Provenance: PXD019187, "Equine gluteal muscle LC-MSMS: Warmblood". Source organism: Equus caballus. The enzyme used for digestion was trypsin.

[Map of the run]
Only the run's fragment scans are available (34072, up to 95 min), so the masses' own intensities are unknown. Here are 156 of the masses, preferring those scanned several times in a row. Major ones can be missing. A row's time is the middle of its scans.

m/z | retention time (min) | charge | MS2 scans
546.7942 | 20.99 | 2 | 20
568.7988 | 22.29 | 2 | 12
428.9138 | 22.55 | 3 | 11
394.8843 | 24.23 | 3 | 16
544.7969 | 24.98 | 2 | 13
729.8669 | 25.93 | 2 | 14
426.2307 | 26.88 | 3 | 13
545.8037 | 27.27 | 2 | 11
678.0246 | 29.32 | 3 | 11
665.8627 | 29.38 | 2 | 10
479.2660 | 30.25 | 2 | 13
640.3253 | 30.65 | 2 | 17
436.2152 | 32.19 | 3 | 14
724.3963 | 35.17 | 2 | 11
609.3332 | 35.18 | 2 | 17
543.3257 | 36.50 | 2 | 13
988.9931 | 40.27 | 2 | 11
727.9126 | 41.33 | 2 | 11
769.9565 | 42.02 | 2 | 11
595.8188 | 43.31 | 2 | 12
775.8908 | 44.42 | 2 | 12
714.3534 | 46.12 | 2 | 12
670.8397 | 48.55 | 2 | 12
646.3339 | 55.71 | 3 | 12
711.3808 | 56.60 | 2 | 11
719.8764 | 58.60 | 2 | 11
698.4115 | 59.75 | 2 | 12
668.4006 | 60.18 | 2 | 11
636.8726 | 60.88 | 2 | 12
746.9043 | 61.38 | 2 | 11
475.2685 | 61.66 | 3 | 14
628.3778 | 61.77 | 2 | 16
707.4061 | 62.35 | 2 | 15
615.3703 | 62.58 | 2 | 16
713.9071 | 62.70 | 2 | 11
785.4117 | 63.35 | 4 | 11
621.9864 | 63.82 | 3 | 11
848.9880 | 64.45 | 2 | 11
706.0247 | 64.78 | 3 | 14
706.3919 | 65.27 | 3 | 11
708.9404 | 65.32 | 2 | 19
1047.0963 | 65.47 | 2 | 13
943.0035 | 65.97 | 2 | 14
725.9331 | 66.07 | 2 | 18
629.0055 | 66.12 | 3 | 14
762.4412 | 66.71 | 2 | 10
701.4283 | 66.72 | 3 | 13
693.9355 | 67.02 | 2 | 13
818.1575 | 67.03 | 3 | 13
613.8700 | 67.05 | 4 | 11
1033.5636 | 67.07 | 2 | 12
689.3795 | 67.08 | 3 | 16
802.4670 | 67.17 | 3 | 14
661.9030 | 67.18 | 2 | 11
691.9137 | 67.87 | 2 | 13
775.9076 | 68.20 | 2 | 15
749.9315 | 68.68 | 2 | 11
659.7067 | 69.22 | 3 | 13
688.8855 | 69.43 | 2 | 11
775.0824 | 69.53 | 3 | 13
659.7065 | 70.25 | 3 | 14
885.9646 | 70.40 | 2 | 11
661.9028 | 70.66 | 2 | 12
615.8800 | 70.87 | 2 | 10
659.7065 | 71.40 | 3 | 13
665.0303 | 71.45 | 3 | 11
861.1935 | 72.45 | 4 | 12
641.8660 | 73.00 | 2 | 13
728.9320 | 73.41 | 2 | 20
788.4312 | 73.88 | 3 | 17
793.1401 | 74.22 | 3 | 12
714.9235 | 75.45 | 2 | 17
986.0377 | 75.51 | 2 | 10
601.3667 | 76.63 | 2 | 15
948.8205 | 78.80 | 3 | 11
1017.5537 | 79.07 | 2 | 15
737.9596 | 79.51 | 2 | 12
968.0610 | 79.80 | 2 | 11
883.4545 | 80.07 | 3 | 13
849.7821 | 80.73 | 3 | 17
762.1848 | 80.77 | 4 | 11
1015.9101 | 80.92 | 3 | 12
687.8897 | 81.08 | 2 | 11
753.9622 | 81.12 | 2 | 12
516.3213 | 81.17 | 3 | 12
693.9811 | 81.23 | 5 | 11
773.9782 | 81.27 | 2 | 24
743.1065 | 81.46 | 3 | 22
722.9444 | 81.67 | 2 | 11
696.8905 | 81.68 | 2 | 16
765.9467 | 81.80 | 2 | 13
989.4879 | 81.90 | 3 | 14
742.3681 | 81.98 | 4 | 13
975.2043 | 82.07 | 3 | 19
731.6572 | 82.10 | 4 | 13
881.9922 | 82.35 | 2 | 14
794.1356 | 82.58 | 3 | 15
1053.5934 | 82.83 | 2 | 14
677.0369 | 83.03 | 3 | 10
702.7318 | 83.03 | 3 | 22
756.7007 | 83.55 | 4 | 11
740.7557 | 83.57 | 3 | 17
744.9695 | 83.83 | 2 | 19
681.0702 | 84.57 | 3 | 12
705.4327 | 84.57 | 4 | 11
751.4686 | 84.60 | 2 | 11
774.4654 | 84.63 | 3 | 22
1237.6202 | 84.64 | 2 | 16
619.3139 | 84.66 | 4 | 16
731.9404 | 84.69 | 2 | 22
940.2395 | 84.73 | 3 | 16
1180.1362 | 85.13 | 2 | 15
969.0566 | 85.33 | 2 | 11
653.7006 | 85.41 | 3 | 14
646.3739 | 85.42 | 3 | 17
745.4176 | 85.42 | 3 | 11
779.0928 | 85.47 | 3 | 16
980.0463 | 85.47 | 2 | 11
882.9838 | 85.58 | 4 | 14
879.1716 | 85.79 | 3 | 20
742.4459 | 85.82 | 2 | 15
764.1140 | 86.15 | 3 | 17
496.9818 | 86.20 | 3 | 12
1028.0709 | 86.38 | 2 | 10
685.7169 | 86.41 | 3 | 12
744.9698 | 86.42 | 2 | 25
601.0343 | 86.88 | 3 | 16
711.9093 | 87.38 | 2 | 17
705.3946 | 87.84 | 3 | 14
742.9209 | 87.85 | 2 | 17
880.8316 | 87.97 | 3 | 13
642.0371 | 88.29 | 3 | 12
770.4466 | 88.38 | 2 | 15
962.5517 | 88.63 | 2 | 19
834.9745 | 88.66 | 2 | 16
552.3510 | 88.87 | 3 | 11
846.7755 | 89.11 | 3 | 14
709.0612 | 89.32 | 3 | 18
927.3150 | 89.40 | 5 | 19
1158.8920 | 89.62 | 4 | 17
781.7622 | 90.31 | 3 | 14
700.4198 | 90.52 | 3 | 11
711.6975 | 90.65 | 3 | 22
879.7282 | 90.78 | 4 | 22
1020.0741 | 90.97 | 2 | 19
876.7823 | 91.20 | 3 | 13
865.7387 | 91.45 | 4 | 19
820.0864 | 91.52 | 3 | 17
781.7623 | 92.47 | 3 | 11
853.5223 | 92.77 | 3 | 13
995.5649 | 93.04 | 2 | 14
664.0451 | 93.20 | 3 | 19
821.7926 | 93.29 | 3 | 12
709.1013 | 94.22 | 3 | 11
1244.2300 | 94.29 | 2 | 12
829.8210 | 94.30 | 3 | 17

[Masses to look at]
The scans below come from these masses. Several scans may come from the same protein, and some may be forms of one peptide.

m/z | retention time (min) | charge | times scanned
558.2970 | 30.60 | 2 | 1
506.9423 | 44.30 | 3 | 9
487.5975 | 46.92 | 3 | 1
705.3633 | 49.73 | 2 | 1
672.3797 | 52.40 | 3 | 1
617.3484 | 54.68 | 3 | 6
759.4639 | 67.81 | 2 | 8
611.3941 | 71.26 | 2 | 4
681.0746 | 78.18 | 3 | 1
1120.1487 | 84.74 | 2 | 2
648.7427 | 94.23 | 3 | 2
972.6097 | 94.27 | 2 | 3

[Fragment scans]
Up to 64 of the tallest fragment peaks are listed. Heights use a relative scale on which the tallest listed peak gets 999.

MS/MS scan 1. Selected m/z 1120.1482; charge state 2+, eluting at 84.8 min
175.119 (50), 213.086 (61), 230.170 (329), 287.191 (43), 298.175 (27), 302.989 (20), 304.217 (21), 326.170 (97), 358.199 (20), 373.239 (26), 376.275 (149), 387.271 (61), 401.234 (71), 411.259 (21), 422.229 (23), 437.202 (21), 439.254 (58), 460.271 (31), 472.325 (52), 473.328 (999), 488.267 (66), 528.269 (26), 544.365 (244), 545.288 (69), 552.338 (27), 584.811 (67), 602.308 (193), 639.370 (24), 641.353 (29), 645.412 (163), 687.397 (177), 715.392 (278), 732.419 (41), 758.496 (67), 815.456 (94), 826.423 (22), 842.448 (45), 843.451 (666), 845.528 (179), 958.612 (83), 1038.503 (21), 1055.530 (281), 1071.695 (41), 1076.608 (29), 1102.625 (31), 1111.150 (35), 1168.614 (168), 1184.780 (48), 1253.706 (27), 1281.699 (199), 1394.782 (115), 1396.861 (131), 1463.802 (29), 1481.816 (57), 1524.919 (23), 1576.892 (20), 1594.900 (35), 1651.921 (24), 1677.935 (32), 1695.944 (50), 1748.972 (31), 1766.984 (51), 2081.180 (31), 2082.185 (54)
Likeliest peptide: [+229.1629]-LSLGTPEPQQK[+229.1629]EPK[+229.1629] (prob. 0.15) or [+229.1629]-TAAPHSFVALWAPLFLLR (prob. 0.10) or something else (prob. 0.75)
Protein: SVOP like (SVOPL, F7DQV6), if the peptide is right
Ion assignments (top candidate): [(230.17, "tag ion"), (376.28, "y1"), (473.33, "y2"), (1111.15, "prec-H2O^2"), (1748.97, "b12-H2O"), (1766.98, "b12")]

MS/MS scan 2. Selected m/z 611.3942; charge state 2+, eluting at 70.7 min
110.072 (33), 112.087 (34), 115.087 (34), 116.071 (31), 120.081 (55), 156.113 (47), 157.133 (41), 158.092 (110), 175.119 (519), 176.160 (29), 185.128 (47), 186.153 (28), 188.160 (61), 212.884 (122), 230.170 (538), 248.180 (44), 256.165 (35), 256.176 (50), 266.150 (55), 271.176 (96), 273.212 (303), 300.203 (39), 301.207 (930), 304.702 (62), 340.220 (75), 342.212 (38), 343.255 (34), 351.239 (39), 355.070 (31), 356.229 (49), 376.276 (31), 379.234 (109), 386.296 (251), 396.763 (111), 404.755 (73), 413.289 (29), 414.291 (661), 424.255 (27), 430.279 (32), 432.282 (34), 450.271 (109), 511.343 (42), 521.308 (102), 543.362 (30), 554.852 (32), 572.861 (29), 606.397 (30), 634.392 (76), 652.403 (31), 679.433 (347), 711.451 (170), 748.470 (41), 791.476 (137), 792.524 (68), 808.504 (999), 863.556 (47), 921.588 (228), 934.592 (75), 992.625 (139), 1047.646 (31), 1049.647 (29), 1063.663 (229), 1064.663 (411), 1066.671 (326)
Likeliest peptide: [+229.1629]-ALPPALAALR (prob. 0.99)
Protein: Geranylgeranyl transferase type-2 subunit alpha (RABGGTA, F6WEB8)
Ion assignments: [(112.09, "Imm-R-NH3"), (157.13, "int(AL-CO)"), (158.09, "y1-NH3"), (175.12, "y1"), (185.13, "int(AL)"), (230.17, "tag ion"), (256.17, "int(ALA)"), (266.15, "int(PPA)"), (271.18, "y2-NH3"), (273.21, "a1"), (301.21, "b1"), (342.21, "y3-NH3"), (356.23, "y7^2"), (379.23, "int(LPPA)"), (386.30, "a2"), (404.76, "y8^2"), (414.29, "b2"), (424.26, "int(PALAA)"), (430.28, "y4"), (450.27, "int(PPALA)"), (511.34, "b3"), (521.31, "int(PPALAA)"), (543.36, "y5"), (679.43, "b5"), (711.45, "y7"), (791.48, "y8-NH3"), (792.52, "b6"), (808.50, "y8"), (863.56, "b7"), (921.59, "y9"), (934.59, "b8")]

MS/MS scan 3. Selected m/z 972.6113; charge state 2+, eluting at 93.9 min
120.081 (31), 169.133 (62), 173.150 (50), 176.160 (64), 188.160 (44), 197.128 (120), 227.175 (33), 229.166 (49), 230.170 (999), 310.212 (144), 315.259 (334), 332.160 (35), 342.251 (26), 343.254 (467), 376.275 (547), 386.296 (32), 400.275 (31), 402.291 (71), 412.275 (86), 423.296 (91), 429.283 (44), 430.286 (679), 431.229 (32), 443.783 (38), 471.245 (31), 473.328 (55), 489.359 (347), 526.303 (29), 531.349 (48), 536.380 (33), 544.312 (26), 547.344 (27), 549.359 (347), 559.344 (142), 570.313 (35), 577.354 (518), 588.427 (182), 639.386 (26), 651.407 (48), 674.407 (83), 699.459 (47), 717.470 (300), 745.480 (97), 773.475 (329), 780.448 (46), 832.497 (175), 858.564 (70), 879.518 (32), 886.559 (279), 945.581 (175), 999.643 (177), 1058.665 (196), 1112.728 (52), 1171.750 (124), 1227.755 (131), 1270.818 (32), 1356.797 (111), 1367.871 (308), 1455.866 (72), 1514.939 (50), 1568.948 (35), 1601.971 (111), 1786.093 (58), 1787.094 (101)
Likeliest peptide: [+229.1629]-ISFPVILLDEVLK[+229.1629] (prob. 0.99)
Protein: Calcium-transporting ATPase (ATP2A1, A0A5F5PZQ9)
Ion assignments: [(120.08, "Imm-F"), (169.13, "int(PV-CO)"), (197.13, "int(PV)"), (227.18, "int(IL)"), (230.17, "tag ion"), (310.21, "int(PVI)"), (315.26, "a1"), (332.16, "int(SFP)"), (343.25, "b1"), (376.28, "y1"), (402.29, "a2"), (412.28, "b2-H2O"), (423.30, "int(PVIL)"), (430.29, "b2"), (431.23, "int(SFPV)"), (471.25, "int(LLDE)"), (489.36, "y2"), (536.38, "int(PVILL)"), (549.36, "a3"), (559.34, "b3-H2O"), (577.35, "b3"), (588.43, "y3"), (651.41, "int(PVILLD)"), (674.41, "b4"), (699.46, "y4-H2O"), (717.47, "y4"), (745.48, "a5"), (773.48, "b5"), (832.50, "y5"), (858.56, "a6"), (886.56, "b6"), (945.58, "y6"), (999.64, "b7"), (1058.67, "y7"), (1112.73, "b8"), (1171.75, "y8"), (1227.76, "b9"), (1270.82, "y9"), (1356.80, "b10"), (1367.87, "y10"), (1455.87, "b11"), (1514.94, "y11"), (1568.95, "b12"), (1601.97, "y12")]

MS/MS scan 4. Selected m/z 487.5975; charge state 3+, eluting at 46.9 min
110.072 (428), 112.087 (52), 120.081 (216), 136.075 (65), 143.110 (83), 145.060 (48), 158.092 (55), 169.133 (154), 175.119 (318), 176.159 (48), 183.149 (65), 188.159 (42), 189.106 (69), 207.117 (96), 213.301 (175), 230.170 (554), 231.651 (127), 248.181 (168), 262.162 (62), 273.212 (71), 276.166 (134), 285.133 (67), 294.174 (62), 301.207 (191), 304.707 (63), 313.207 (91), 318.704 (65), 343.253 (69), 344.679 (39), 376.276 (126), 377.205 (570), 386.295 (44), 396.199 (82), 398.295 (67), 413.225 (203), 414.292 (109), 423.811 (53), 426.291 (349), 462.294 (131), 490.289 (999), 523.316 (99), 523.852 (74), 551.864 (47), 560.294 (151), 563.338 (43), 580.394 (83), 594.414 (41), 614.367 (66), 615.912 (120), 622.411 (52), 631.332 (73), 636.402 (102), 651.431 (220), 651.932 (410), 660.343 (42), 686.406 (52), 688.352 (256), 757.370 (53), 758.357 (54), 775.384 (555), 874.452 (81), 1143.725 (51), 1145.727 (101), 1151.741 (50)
Likeliest peptide: [+229.1629]-M[+15.9949]LPVSGAFHTR (prob. 0.99)
Protein: Malonyl-CoA-acyl carrier protein transacylase, mitochondrial (MCAT, F6Z8Z2)
Ion assignments: [(110.07, "Imm-H"), (112.09, "Imm-R-NH3"), (120.08, "Imm-F"), (145.06, "int(SG)"), (158.09, "y1-NH3"), (175.12, "y1"), (207.12, "y3^2"), (230.17, "tag ion"), (276.17, "y2"), (285.13, "int(FH)"), (344.68, "y6^2"), (377.21, "b1"), (396.20, "y3-NH3"), (413.23, "y3"), (426.29, "b2-CH4SO"), (462.29, "a2"), (490.29, "b2"), (560.29, "y4"), (622.41, "b4-CH4SO"), (631.33, "y5"), (686.41, "b4"), (688.35, "y6"), (757.37, "y7-H2O"), (758.36, "y7-NH3"), (775.38, "y7"), (874.45, "y8")]

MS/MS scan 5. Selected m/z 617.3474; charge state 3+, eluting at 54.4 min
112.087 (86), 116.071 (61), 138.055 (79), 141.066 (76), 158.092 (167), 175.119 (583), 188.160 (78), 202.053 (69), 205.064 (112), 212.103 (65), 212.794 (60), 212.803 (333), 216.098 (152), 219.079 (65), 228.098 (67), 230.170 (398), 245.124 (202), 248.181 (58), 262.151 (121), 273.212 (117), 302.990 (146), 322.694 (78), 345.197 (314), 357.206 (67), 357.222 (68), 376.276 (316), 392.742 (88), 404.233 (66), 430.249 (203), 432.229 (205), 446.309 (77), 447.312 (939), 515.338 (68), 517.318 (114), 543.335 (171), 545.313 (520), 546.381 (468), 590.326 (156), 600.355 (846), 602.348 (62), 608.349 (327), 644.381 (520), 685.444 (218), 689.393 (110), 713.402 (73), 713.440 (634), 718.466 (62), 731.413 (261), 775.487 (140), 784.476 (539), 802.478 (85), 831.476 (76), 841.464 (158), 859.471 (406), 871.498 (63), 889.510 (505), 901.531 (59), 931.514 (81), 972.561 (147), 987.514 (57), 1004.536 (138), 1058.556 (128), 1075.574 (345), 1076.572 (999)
Likeliest peptide: [+229.1629]-AEIGIAM[+15.9949]GSGTAVAK[+229.1629] (prob. 0.99)
Protein: Calcium-transporting ATPase (ATP2A1, A0A5F5PZQ9)
Ion assignments: [(230.17, "tag ion"), (273.21, "a1"), (376.28, "y1"), (430.25, "b2"), (447.31, "y2"), (515.34, "a3"), (543.34, "b3"), (546.38, "y3"), (600.36, "b4"), (685.44, "a5"), (713.44, "b5"), (718.47, "y5"), (775.49, "y6"), (784.48, "b6"), (901.53, "y8-H2O"), (931.51, "b7"), (1075.57, "b9")]
Apparently also in the isolation window: [+229.1629]-DSLVSQLSR [z=2] - y1 175.12, y2 262.15, b2 432.23, b3 545.31, y5 590.33, b4 644.38, y6 689.39, b5 731.41, y7 802.48, b6 859.47, y8 889.51, b7 972.56

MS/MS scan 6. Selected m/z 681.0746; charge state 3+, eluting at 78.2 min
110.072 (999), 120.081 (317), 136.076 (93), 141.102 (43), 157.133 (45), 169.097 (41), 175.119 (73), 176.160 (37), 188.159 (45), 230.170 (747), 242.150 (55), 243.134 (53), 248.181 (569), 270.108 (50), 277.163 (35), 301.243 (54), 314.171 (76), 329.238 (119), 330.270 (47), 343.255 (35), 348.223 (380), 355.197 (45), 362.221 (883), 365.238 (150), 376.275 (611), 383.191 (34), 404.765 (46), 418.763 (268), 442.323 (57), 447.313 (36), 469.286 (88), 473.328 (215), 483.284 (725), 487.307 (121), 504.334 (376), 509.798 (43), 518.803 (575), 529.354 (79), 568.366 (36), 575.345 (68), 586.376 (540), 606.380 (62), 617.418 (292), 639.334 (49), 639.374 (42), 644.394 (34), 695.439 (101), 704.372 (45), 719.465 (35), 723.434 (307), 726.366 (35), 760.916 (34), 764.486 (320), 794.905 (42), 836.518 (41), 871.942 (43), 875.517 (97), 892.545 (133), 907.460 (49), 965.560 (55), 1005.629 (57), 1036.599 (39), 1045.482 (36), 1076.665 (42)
Likeliest peptide: [+229.1629]-VISGHLEALQFLQK[+229.1629] (prob. 0.99)
Protein: Malonyl-CoA-acyl carrier protein transacylase, mitochondrial (MCAT, F6Z8Z2)
Ion assignments: [(110.07, "Imm-H"), (120.08, "Imm-F"), (230.17, "tag ion"), (242.15, "int(LQ)"), (243.13, "int(LE)"), (301.24, "a1"), (314.17, "int(LEA)"), (329.24, "b1"), (362.22, "b5^2"), (376.28, "y1"), (418.76, "b6^2"), (442.32, "b2"), (483.28, "b7^2"), (487.31, "y2-NH3"), (504.33, "y2"), (509.80, "b8-H2O^2"), (518.80, "b8^2"), (529.35, "b3"), (568.37, "b4-H2O"), (575.35, "b9^2"), (586.38, "b4"), (617.42, "y3"), (639.37, "b10^2"), (695.44, "a5"), (723.43, "b5"), (764.49, "y4"), (836.52, "b6"), (875.52, "y5-NH3"), (892.55, "y5"), (965.56, "b7"), (1005.63, "y6"), (1036.60, "b8"), (1076.67, "y7")]

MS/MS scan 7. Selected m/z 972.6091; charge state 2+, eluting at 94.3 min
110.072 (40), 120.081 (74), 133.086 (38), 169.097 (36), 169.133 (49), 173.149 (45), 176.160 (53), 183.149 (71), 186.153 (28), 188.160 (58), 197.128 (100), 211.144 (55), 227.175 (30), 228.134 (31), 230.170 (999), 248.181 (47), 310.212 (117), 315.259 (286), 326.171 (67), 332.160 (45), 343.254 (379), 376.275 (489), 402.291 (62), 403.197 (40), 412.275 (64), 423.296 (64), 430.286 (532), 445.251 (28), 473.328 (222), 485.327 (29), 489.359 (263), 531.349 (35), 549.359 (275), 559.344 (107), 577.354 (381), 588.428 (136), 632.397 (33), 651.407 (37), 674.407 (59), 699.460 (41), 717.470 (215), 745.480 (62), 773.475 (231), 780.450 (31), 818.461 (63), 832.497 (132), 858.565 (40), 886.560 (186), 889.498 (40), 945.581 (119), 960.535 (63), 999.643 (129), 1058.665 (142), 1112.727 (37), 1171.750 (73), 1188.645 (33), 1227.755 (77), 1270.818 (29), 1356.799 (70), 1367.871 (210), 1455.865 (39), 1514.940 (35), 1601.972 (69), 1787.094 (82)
Same precursor as scan 3 and at about the same time. Recurring here: that scan's y5, y6, y7, y8, y9, y10, y11 and y12.
Likeliest peptide: [+229.1629]-ISFPVILLDEVLK[+229.1629] (prob. 0.99)
Protein: Calcium-transporting ATPase (ATP2A1, A0A5F5PZQ9)
Ion assignments: [(120.08, "Imm-F"), (169.13, "int(PV-CO)"), (197.13, "int(PV)"), (227.18, "int(IL)"), (230.17, "tag ion"), (310.21, "int(PVI)"), (315.26, "a1"), (332.16, "int(SFP)"), (343.25, "b1"), (376.28, "y1"), (402.29, "a2"), (412.28, "b2-H2O"), (423.30, "int(PVIL)"), (430.29, "b2"), (489.36, "y2"), (549.36, "a3"), (559.34, "b3-H2O"), (577.35, "b3"), (588.43, "y3"), (651.41, "int(PVILLD)"), (674.41, "b4"), (699.46, "y4-H2O"), (717.47, "y4"), (745.48, "a5"), (773.48, "b5"), (832.50, "y5"), (858.57, "a6"), (886.56, "b6"), (945.58, "y6"), (999.64, "b7"), (1058.67, "y7"), (1112.73, "b8"), (1171.75, "y8"), (1227.76, "b9"), (1270.82, "y9"), (1356.80, "b10"), (1367.87, "y10"), (1455.87, "b11"), (1514.94, "y11"), (1601.97, "y12")]

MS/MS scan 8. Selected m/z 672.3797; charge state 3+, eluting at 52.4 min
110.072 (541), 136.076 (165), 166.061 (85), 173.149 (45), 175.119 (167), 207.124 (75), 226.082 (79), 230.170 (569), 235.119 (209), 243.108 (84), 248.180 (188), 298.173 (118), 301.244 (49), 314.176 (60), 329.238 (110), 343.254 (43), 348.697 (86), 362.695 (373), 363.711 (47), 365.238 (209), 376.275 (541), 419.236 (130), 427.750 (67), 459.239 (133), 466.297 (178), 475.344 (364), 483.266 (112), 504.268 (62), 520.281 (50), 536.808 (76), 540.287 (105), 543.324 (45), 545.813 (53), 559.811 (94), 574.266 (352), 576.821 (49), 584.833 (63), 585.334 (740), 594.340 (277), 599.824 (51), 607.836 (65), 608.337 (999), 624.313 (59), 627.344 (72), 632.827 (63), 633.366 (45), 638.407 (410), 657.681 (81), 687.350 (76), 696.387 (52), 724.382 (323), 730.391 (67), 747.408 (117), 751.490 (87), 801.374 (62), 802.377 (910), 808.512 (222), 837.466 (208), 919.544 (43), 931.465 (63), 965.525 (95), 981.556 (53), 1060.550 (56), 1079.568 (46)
Likeliest peptide: [+229.1629]-VHEELQNQGLYVK[+229.1629] (prob. 0.99)
Protein: Neutral alpha-glucosidase AB (GANAB, F7C4H8)
Ion assignments: [(110.07, "Imm-H"), (136.08, "Imm-Y"), (230.17, "tag ion"), (298.17, "b3^2"), (301.24, "a1"), (329.24, "b1"), (362.70, "b4^2"), (376.28, "y1"), (419.24, "b5^2"), (466.30, "b2"), (475.34, "y2"), (483.27, "b6^2"), (540.29, "b7^2"), (624.31, "b9-NH3^2"), (632.83, "b9^2"), (638.41, "y3"), (696.39, "a4"), (724.38, "b4"), (751.49, "y4"), (808.51, "y5"), (837.47, "b5"), (919.54, "y6-NH3"), (965.53, "b6"), (1079.57, "b7")]

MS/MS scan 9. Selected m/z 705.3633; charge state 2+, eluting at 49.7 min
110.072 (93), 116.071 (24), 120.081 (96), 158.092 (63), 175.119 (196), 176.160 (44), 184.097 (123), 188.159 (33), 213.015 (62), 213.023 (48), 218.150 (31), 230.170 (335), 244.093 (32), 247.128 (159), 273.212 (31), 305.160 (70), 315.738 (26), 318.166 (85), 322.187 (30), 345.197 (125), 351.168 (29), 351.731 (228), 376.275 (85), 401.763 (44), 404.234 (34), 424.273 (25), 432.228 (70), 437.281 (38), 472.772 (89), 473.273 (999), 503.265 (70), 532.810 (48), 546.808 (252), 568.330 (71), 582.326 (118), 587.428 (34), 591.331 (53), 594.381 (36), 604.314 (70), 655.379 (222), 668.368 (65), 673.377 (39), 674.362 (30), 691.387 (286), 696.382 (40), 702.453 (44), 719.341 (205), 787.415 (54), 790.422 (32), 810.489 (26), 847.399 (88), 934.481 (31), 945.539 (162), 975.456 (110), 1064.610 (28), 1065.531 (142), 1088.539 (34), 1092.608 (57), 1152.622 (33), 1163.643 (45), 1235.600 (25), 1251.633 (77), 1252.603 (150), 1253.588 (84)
Likeliest peptide: [+229.1629]-DSATDQQLFR (prob. 0.99)
Protein: Geranylgeranyl transferase type-2 subunit alpha (RABGGTA, F6WEB8)
Ion assignments: [(120.08, "Imm-F"), (158.09, "y1-NH3"), (175.12, "y1"), (230.17, "tag ion"), (305.16, "y2-NH3"), (322.19, "y2"), (345.20, "b1"), (404.23, "a2"), (432.23, "b2"), (503.27, "b3"), (604.31, "b4"), (674.36, "y5-NH3"), (691.39, "y5"), (719.34, "b5"), (847.40, "b6"), (975.46, "b7"), (1065.53, "y9"), (1088.54, "b8"), (1235.60, "b9")]

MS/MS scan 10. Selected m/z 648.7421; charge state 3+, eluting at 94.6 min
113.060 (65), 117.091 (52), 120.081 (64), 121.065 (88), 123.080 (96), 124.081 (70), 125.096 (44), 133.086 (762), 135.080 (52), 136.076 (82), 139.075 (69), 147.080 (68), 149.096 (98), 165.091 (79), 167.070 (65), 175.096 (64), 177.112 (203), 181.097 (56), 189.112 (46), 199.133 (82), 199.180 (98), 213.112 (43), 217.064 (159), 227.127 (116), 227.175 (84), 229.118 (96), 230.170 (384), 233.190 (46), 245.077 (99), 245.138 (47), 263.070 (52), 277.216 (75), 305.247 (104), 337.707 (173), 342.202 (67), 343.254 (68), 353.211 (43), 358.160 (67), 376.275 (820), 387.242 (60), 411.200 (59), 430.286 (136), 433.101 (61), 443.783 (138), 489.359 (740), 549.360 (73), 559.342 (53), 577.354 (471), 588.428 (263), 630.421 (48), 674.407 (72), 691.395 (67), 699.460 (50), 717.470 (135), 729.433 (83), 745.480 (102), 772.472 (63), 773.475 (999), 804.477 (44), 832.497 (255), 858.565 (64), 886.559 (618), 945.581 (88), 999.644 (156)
The same neutral mass as scan 7, in a different charge state and at about the same time. The peaks in common include scan 7's b6, b7, y1, y2, y3, y4, y5 and y6.
Likeliest peptide: [+229.1629]-ISFPVILLDEVLK[+229.1629] (prob. 0.99)
Protein: Calcium-transporting ATPase (ATP2A1, A0A5F5PZQ9)
Ion assignments: [(120.08, "Imm-F"), (199.18, "int(IL-CO)"), (227.18, "int(IL)"), (229.12, "int(LD)"), (230.17, "tag ion"), (245.08, "int(DE)"), (342.20, "int(LLD)"), (343.25, "b1"), (358.16, "int(LDE)"), (376.28, "y1"), (430.29, "b2"), (489.36, "y2"), (549.36, "a3"), (559.34, "b3-H2O"), (577.35, "b3"), (588.43, "y3"), (674.41, "b4"), (699.46, "y4-H2O"), (717.47, "y4"), (745.48, "a5"), (773.48, "b5"), (832.50, "y5"), (858.57, "a6"), (886.56, "b6"), (945.58, "y6"), (999.64, "b7")]

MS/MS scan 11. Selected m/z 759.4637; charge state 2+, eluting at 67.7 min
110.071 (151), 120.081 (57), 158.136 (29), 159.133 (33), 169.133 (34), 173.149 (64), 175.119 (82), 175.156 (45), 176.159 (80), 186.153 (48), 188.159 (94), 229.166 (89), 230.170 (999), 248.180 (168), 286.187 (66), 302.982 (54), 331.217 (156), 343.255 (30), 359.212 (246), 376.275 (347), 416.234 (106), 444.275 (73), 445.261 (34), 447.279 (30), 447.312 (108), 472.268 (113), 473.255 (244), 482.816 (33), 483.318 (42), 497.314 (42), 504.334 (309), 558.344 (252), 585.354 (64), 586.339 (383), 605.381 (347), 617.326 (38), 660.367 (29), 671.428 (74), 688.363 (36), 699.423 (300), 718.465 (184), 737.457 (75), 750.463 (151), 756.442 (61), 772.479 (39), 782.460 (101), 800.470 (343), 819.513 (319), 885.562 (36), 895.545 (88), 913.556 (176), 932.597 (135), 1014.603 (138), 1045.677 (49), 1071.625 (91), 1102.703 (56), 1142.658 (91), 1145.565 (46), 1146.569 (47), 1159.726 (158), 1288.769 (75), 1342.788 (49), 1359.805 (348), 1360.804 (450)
Likeliest peptide: [+229.1629]-EGGLLTLTGAK[+229.1629] (prob. 0.99)
Protein: Dihydropteridine reductase (QDPR, A0A9L0TBN8)
Ion assignments: [(230.17, "tag ion"), (331.22, "a1"), (359.21, "b1"), (376.28, "y1"), (416.23, "b2"), (445.26, "a3"), (447.31, "y2"), (473.26, "b3"), (504.33, "y3"), (558.34, "a4"), (586.34, "b4"), (605.38, "y4"), (671.43, "a5"), (699.42, "b5"), (718.47, "y5"), (750.46, "prec-H2O^2"), (772.48, "a6"), (782.46, "b6-H2O"), (800.47, "b6"), (819.51, "y6"), (885.56, "a7"), (895.55, "b7-H2O"), (913.56, "b7"), (932.60, "y7"), (1014.60, "b8"), (1045.68, "y8"), (1071.63, "b9"), (1102.70, "y9"), (1142.66, "b10"), (1159.73, "y10")]

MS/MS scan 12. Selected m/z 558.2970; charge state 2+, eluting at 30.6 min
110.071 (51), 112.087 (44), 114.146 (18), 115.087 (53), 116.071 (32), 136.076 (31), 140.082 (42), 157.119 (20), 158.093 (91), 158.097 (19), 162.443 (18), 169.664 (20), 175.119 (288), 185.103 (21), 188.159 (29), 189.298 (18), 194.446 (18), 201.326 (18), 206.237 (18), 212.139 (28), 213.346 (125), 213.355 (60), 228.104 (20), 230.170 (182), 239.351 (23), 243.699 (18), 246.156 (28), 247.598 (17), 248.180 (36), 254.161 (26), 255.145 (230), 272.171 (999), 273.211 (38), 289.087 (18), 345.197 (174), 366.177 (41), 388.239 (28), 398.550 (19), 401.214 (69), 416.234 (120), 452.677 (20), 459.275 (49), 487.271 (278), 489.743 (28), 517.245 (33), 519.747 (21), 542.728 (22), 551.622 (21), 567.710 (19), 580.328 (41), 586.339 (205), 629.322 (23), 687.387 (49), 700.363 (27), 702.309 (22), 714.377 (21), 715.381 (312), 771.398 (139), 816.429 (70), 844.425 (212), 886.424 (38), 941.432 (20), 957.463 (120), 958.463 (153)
Likeliest peptide: [+229.1629]-DAAVEEPR (prob. 0.99)
Protein: Malonyl-CoA-acyl carrier protein transacylase, mitochondrial (MCAT, F6Z8Z2)
Ion assignments: [(112.09, "Imm-R-NH3"), (158.09, "y1-NH3"), (175.12, "y1"), (230.17, "tag ion"), (254.16, "y2-H2O"), (255.15, "y2-NH3"), (272.17, "y2"), (345.20, "b1"), (388.24, "a2"), (401.21, "y3"), (416.23, "b2"), (459.28, "a3"), (487.27, "b3"), (586.34, "b4"), (629.32, "y5"), (687.39, "a5"), (700.36, "y6"), (715.38, "b5"), (771.40, "y7"), (816.43, "a6"), (844.43, "b6")]

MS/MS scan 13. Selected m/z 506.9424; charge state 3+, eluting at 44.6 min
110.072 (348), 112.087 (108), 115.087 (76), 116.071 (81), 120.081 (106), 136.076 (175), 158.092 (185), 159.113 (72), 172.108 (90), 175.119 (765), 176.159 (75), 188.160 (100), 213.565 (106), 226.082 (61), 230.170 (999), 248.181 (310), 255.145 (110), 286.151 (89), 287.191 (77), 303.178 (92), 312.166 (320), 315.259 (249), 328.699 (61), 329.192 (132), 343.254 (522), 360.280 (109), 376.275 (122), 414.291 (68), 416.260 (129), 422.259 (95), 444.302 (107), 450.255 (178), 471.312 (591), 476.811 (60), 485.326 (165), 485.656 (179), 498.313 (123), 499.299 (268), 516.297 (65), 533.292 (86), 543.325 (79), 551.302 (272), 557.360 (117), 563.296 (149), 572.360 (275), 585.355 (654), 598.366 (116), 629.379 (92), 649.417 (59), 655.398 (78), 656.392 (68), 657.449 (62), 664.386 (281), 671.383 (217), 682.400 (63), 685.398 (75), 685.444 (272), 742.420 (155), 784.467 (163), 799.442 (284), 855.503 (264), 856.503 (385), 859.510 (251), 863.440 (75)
Likeliest peptide: [+229.1629]-IQNAGGSVM[+15.9949]IQR (prob. 0.99)
Protein: Protein phosphatase 1B (PPM1B, A0A3Q2I576)
Ion assignments: [(112.09, "Imm-R-NH3"), (158.09, "y1-NH3"), (175.12, "y1"), (230.17, "tag ion"), (286.15, "y2-NH3"), (303.18, "y2"), (312.17, "y9^3"), (315.26, "a1"), (343.25, "b1"), (416.26, "y3"), (471.31, "b2"), (499.30, "y4-CH4SO"), (557.36, "a3"), (563.30, "y4"), (585.36, "b3"), (598.37, "y5-CH4SO"), (656.39, "b4"), (685.40, "y6-CH4SO"), (742.42, "y7-CH4SO"), (799.44, "y8-CH4SO"), (863.44, "y8")]

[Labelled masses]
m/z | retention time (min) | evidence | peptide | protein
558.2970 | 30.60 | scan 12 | [+229.1629]-DAAVEEPR | MCAT
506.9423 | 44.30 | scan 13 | [+229.1629]-IQNAGGSVM[+15.9949]IQR | PPM1B
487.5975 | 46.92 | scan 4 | [+229.1629]-M[+15.9949]LPVSGAFHTR | MCAT
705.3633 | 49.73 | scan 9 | [+229.1629]-DSATDQQLFR | RABGGTA
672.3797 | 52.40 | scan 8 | [+229.1629]-VHEELQNQGLYVK[+229.1629] | GANAB
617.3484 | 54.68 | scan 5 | [+229.1629]-AEIGIAM[+15.9949]GSGTAVAK[+229.1629] | ATP2A1
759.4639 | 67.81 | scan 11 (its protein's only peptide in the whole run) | [+229.1629]-EGGLLTLTGAK[+229.1629] | QDPR (rests on one peptide)
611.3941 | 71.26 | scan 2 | [+229.1629]-ALPPALAALR | RABGGTA
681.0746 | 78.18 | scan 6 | [+229.1629]-VISGHLEALQFLQK[+229.1629] | MCAT
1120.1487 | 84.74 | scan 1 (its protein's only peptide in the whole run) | [+229.1629]-LSLGTPEPQQK[+229.1629]EPK[+229.1629] (only a guess) | SVOPL, if the peptide is right (rests on one peptide)
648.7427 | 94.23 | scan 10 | [+229.1629]-ISFPVILLDEVLK[+229.1629] | ATP2A1
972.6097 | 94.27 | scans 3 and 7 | [+229.1629]-ISFPVILLDEVLK[+229.1629] | ATP2A1

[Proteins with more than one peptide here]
- Scans 2 and 9: 2 peptides of Geranylgeranyl transferase type-2 subunit alpha (RABGGTA, F6WEB8). These scans cover residues 342-351 and 475-484 of its 574 residues.
- Scans 3, 5, 7 and 10: 2 peptides of Calcium-transporting ATPase (ATP2A1, A0A5F5PZQ9). These scans cover residues 713-727 and 972-984 of its 1000 residues.
- Scans 4, 6 and 12: 3 peptides of Malonyl-CoA-acyl carrier protein transacylase, mitochondrial (MCAT, F6Z8Z2). These scans cover residues 95-102, 288-301 and 313-323 of its 435 residues.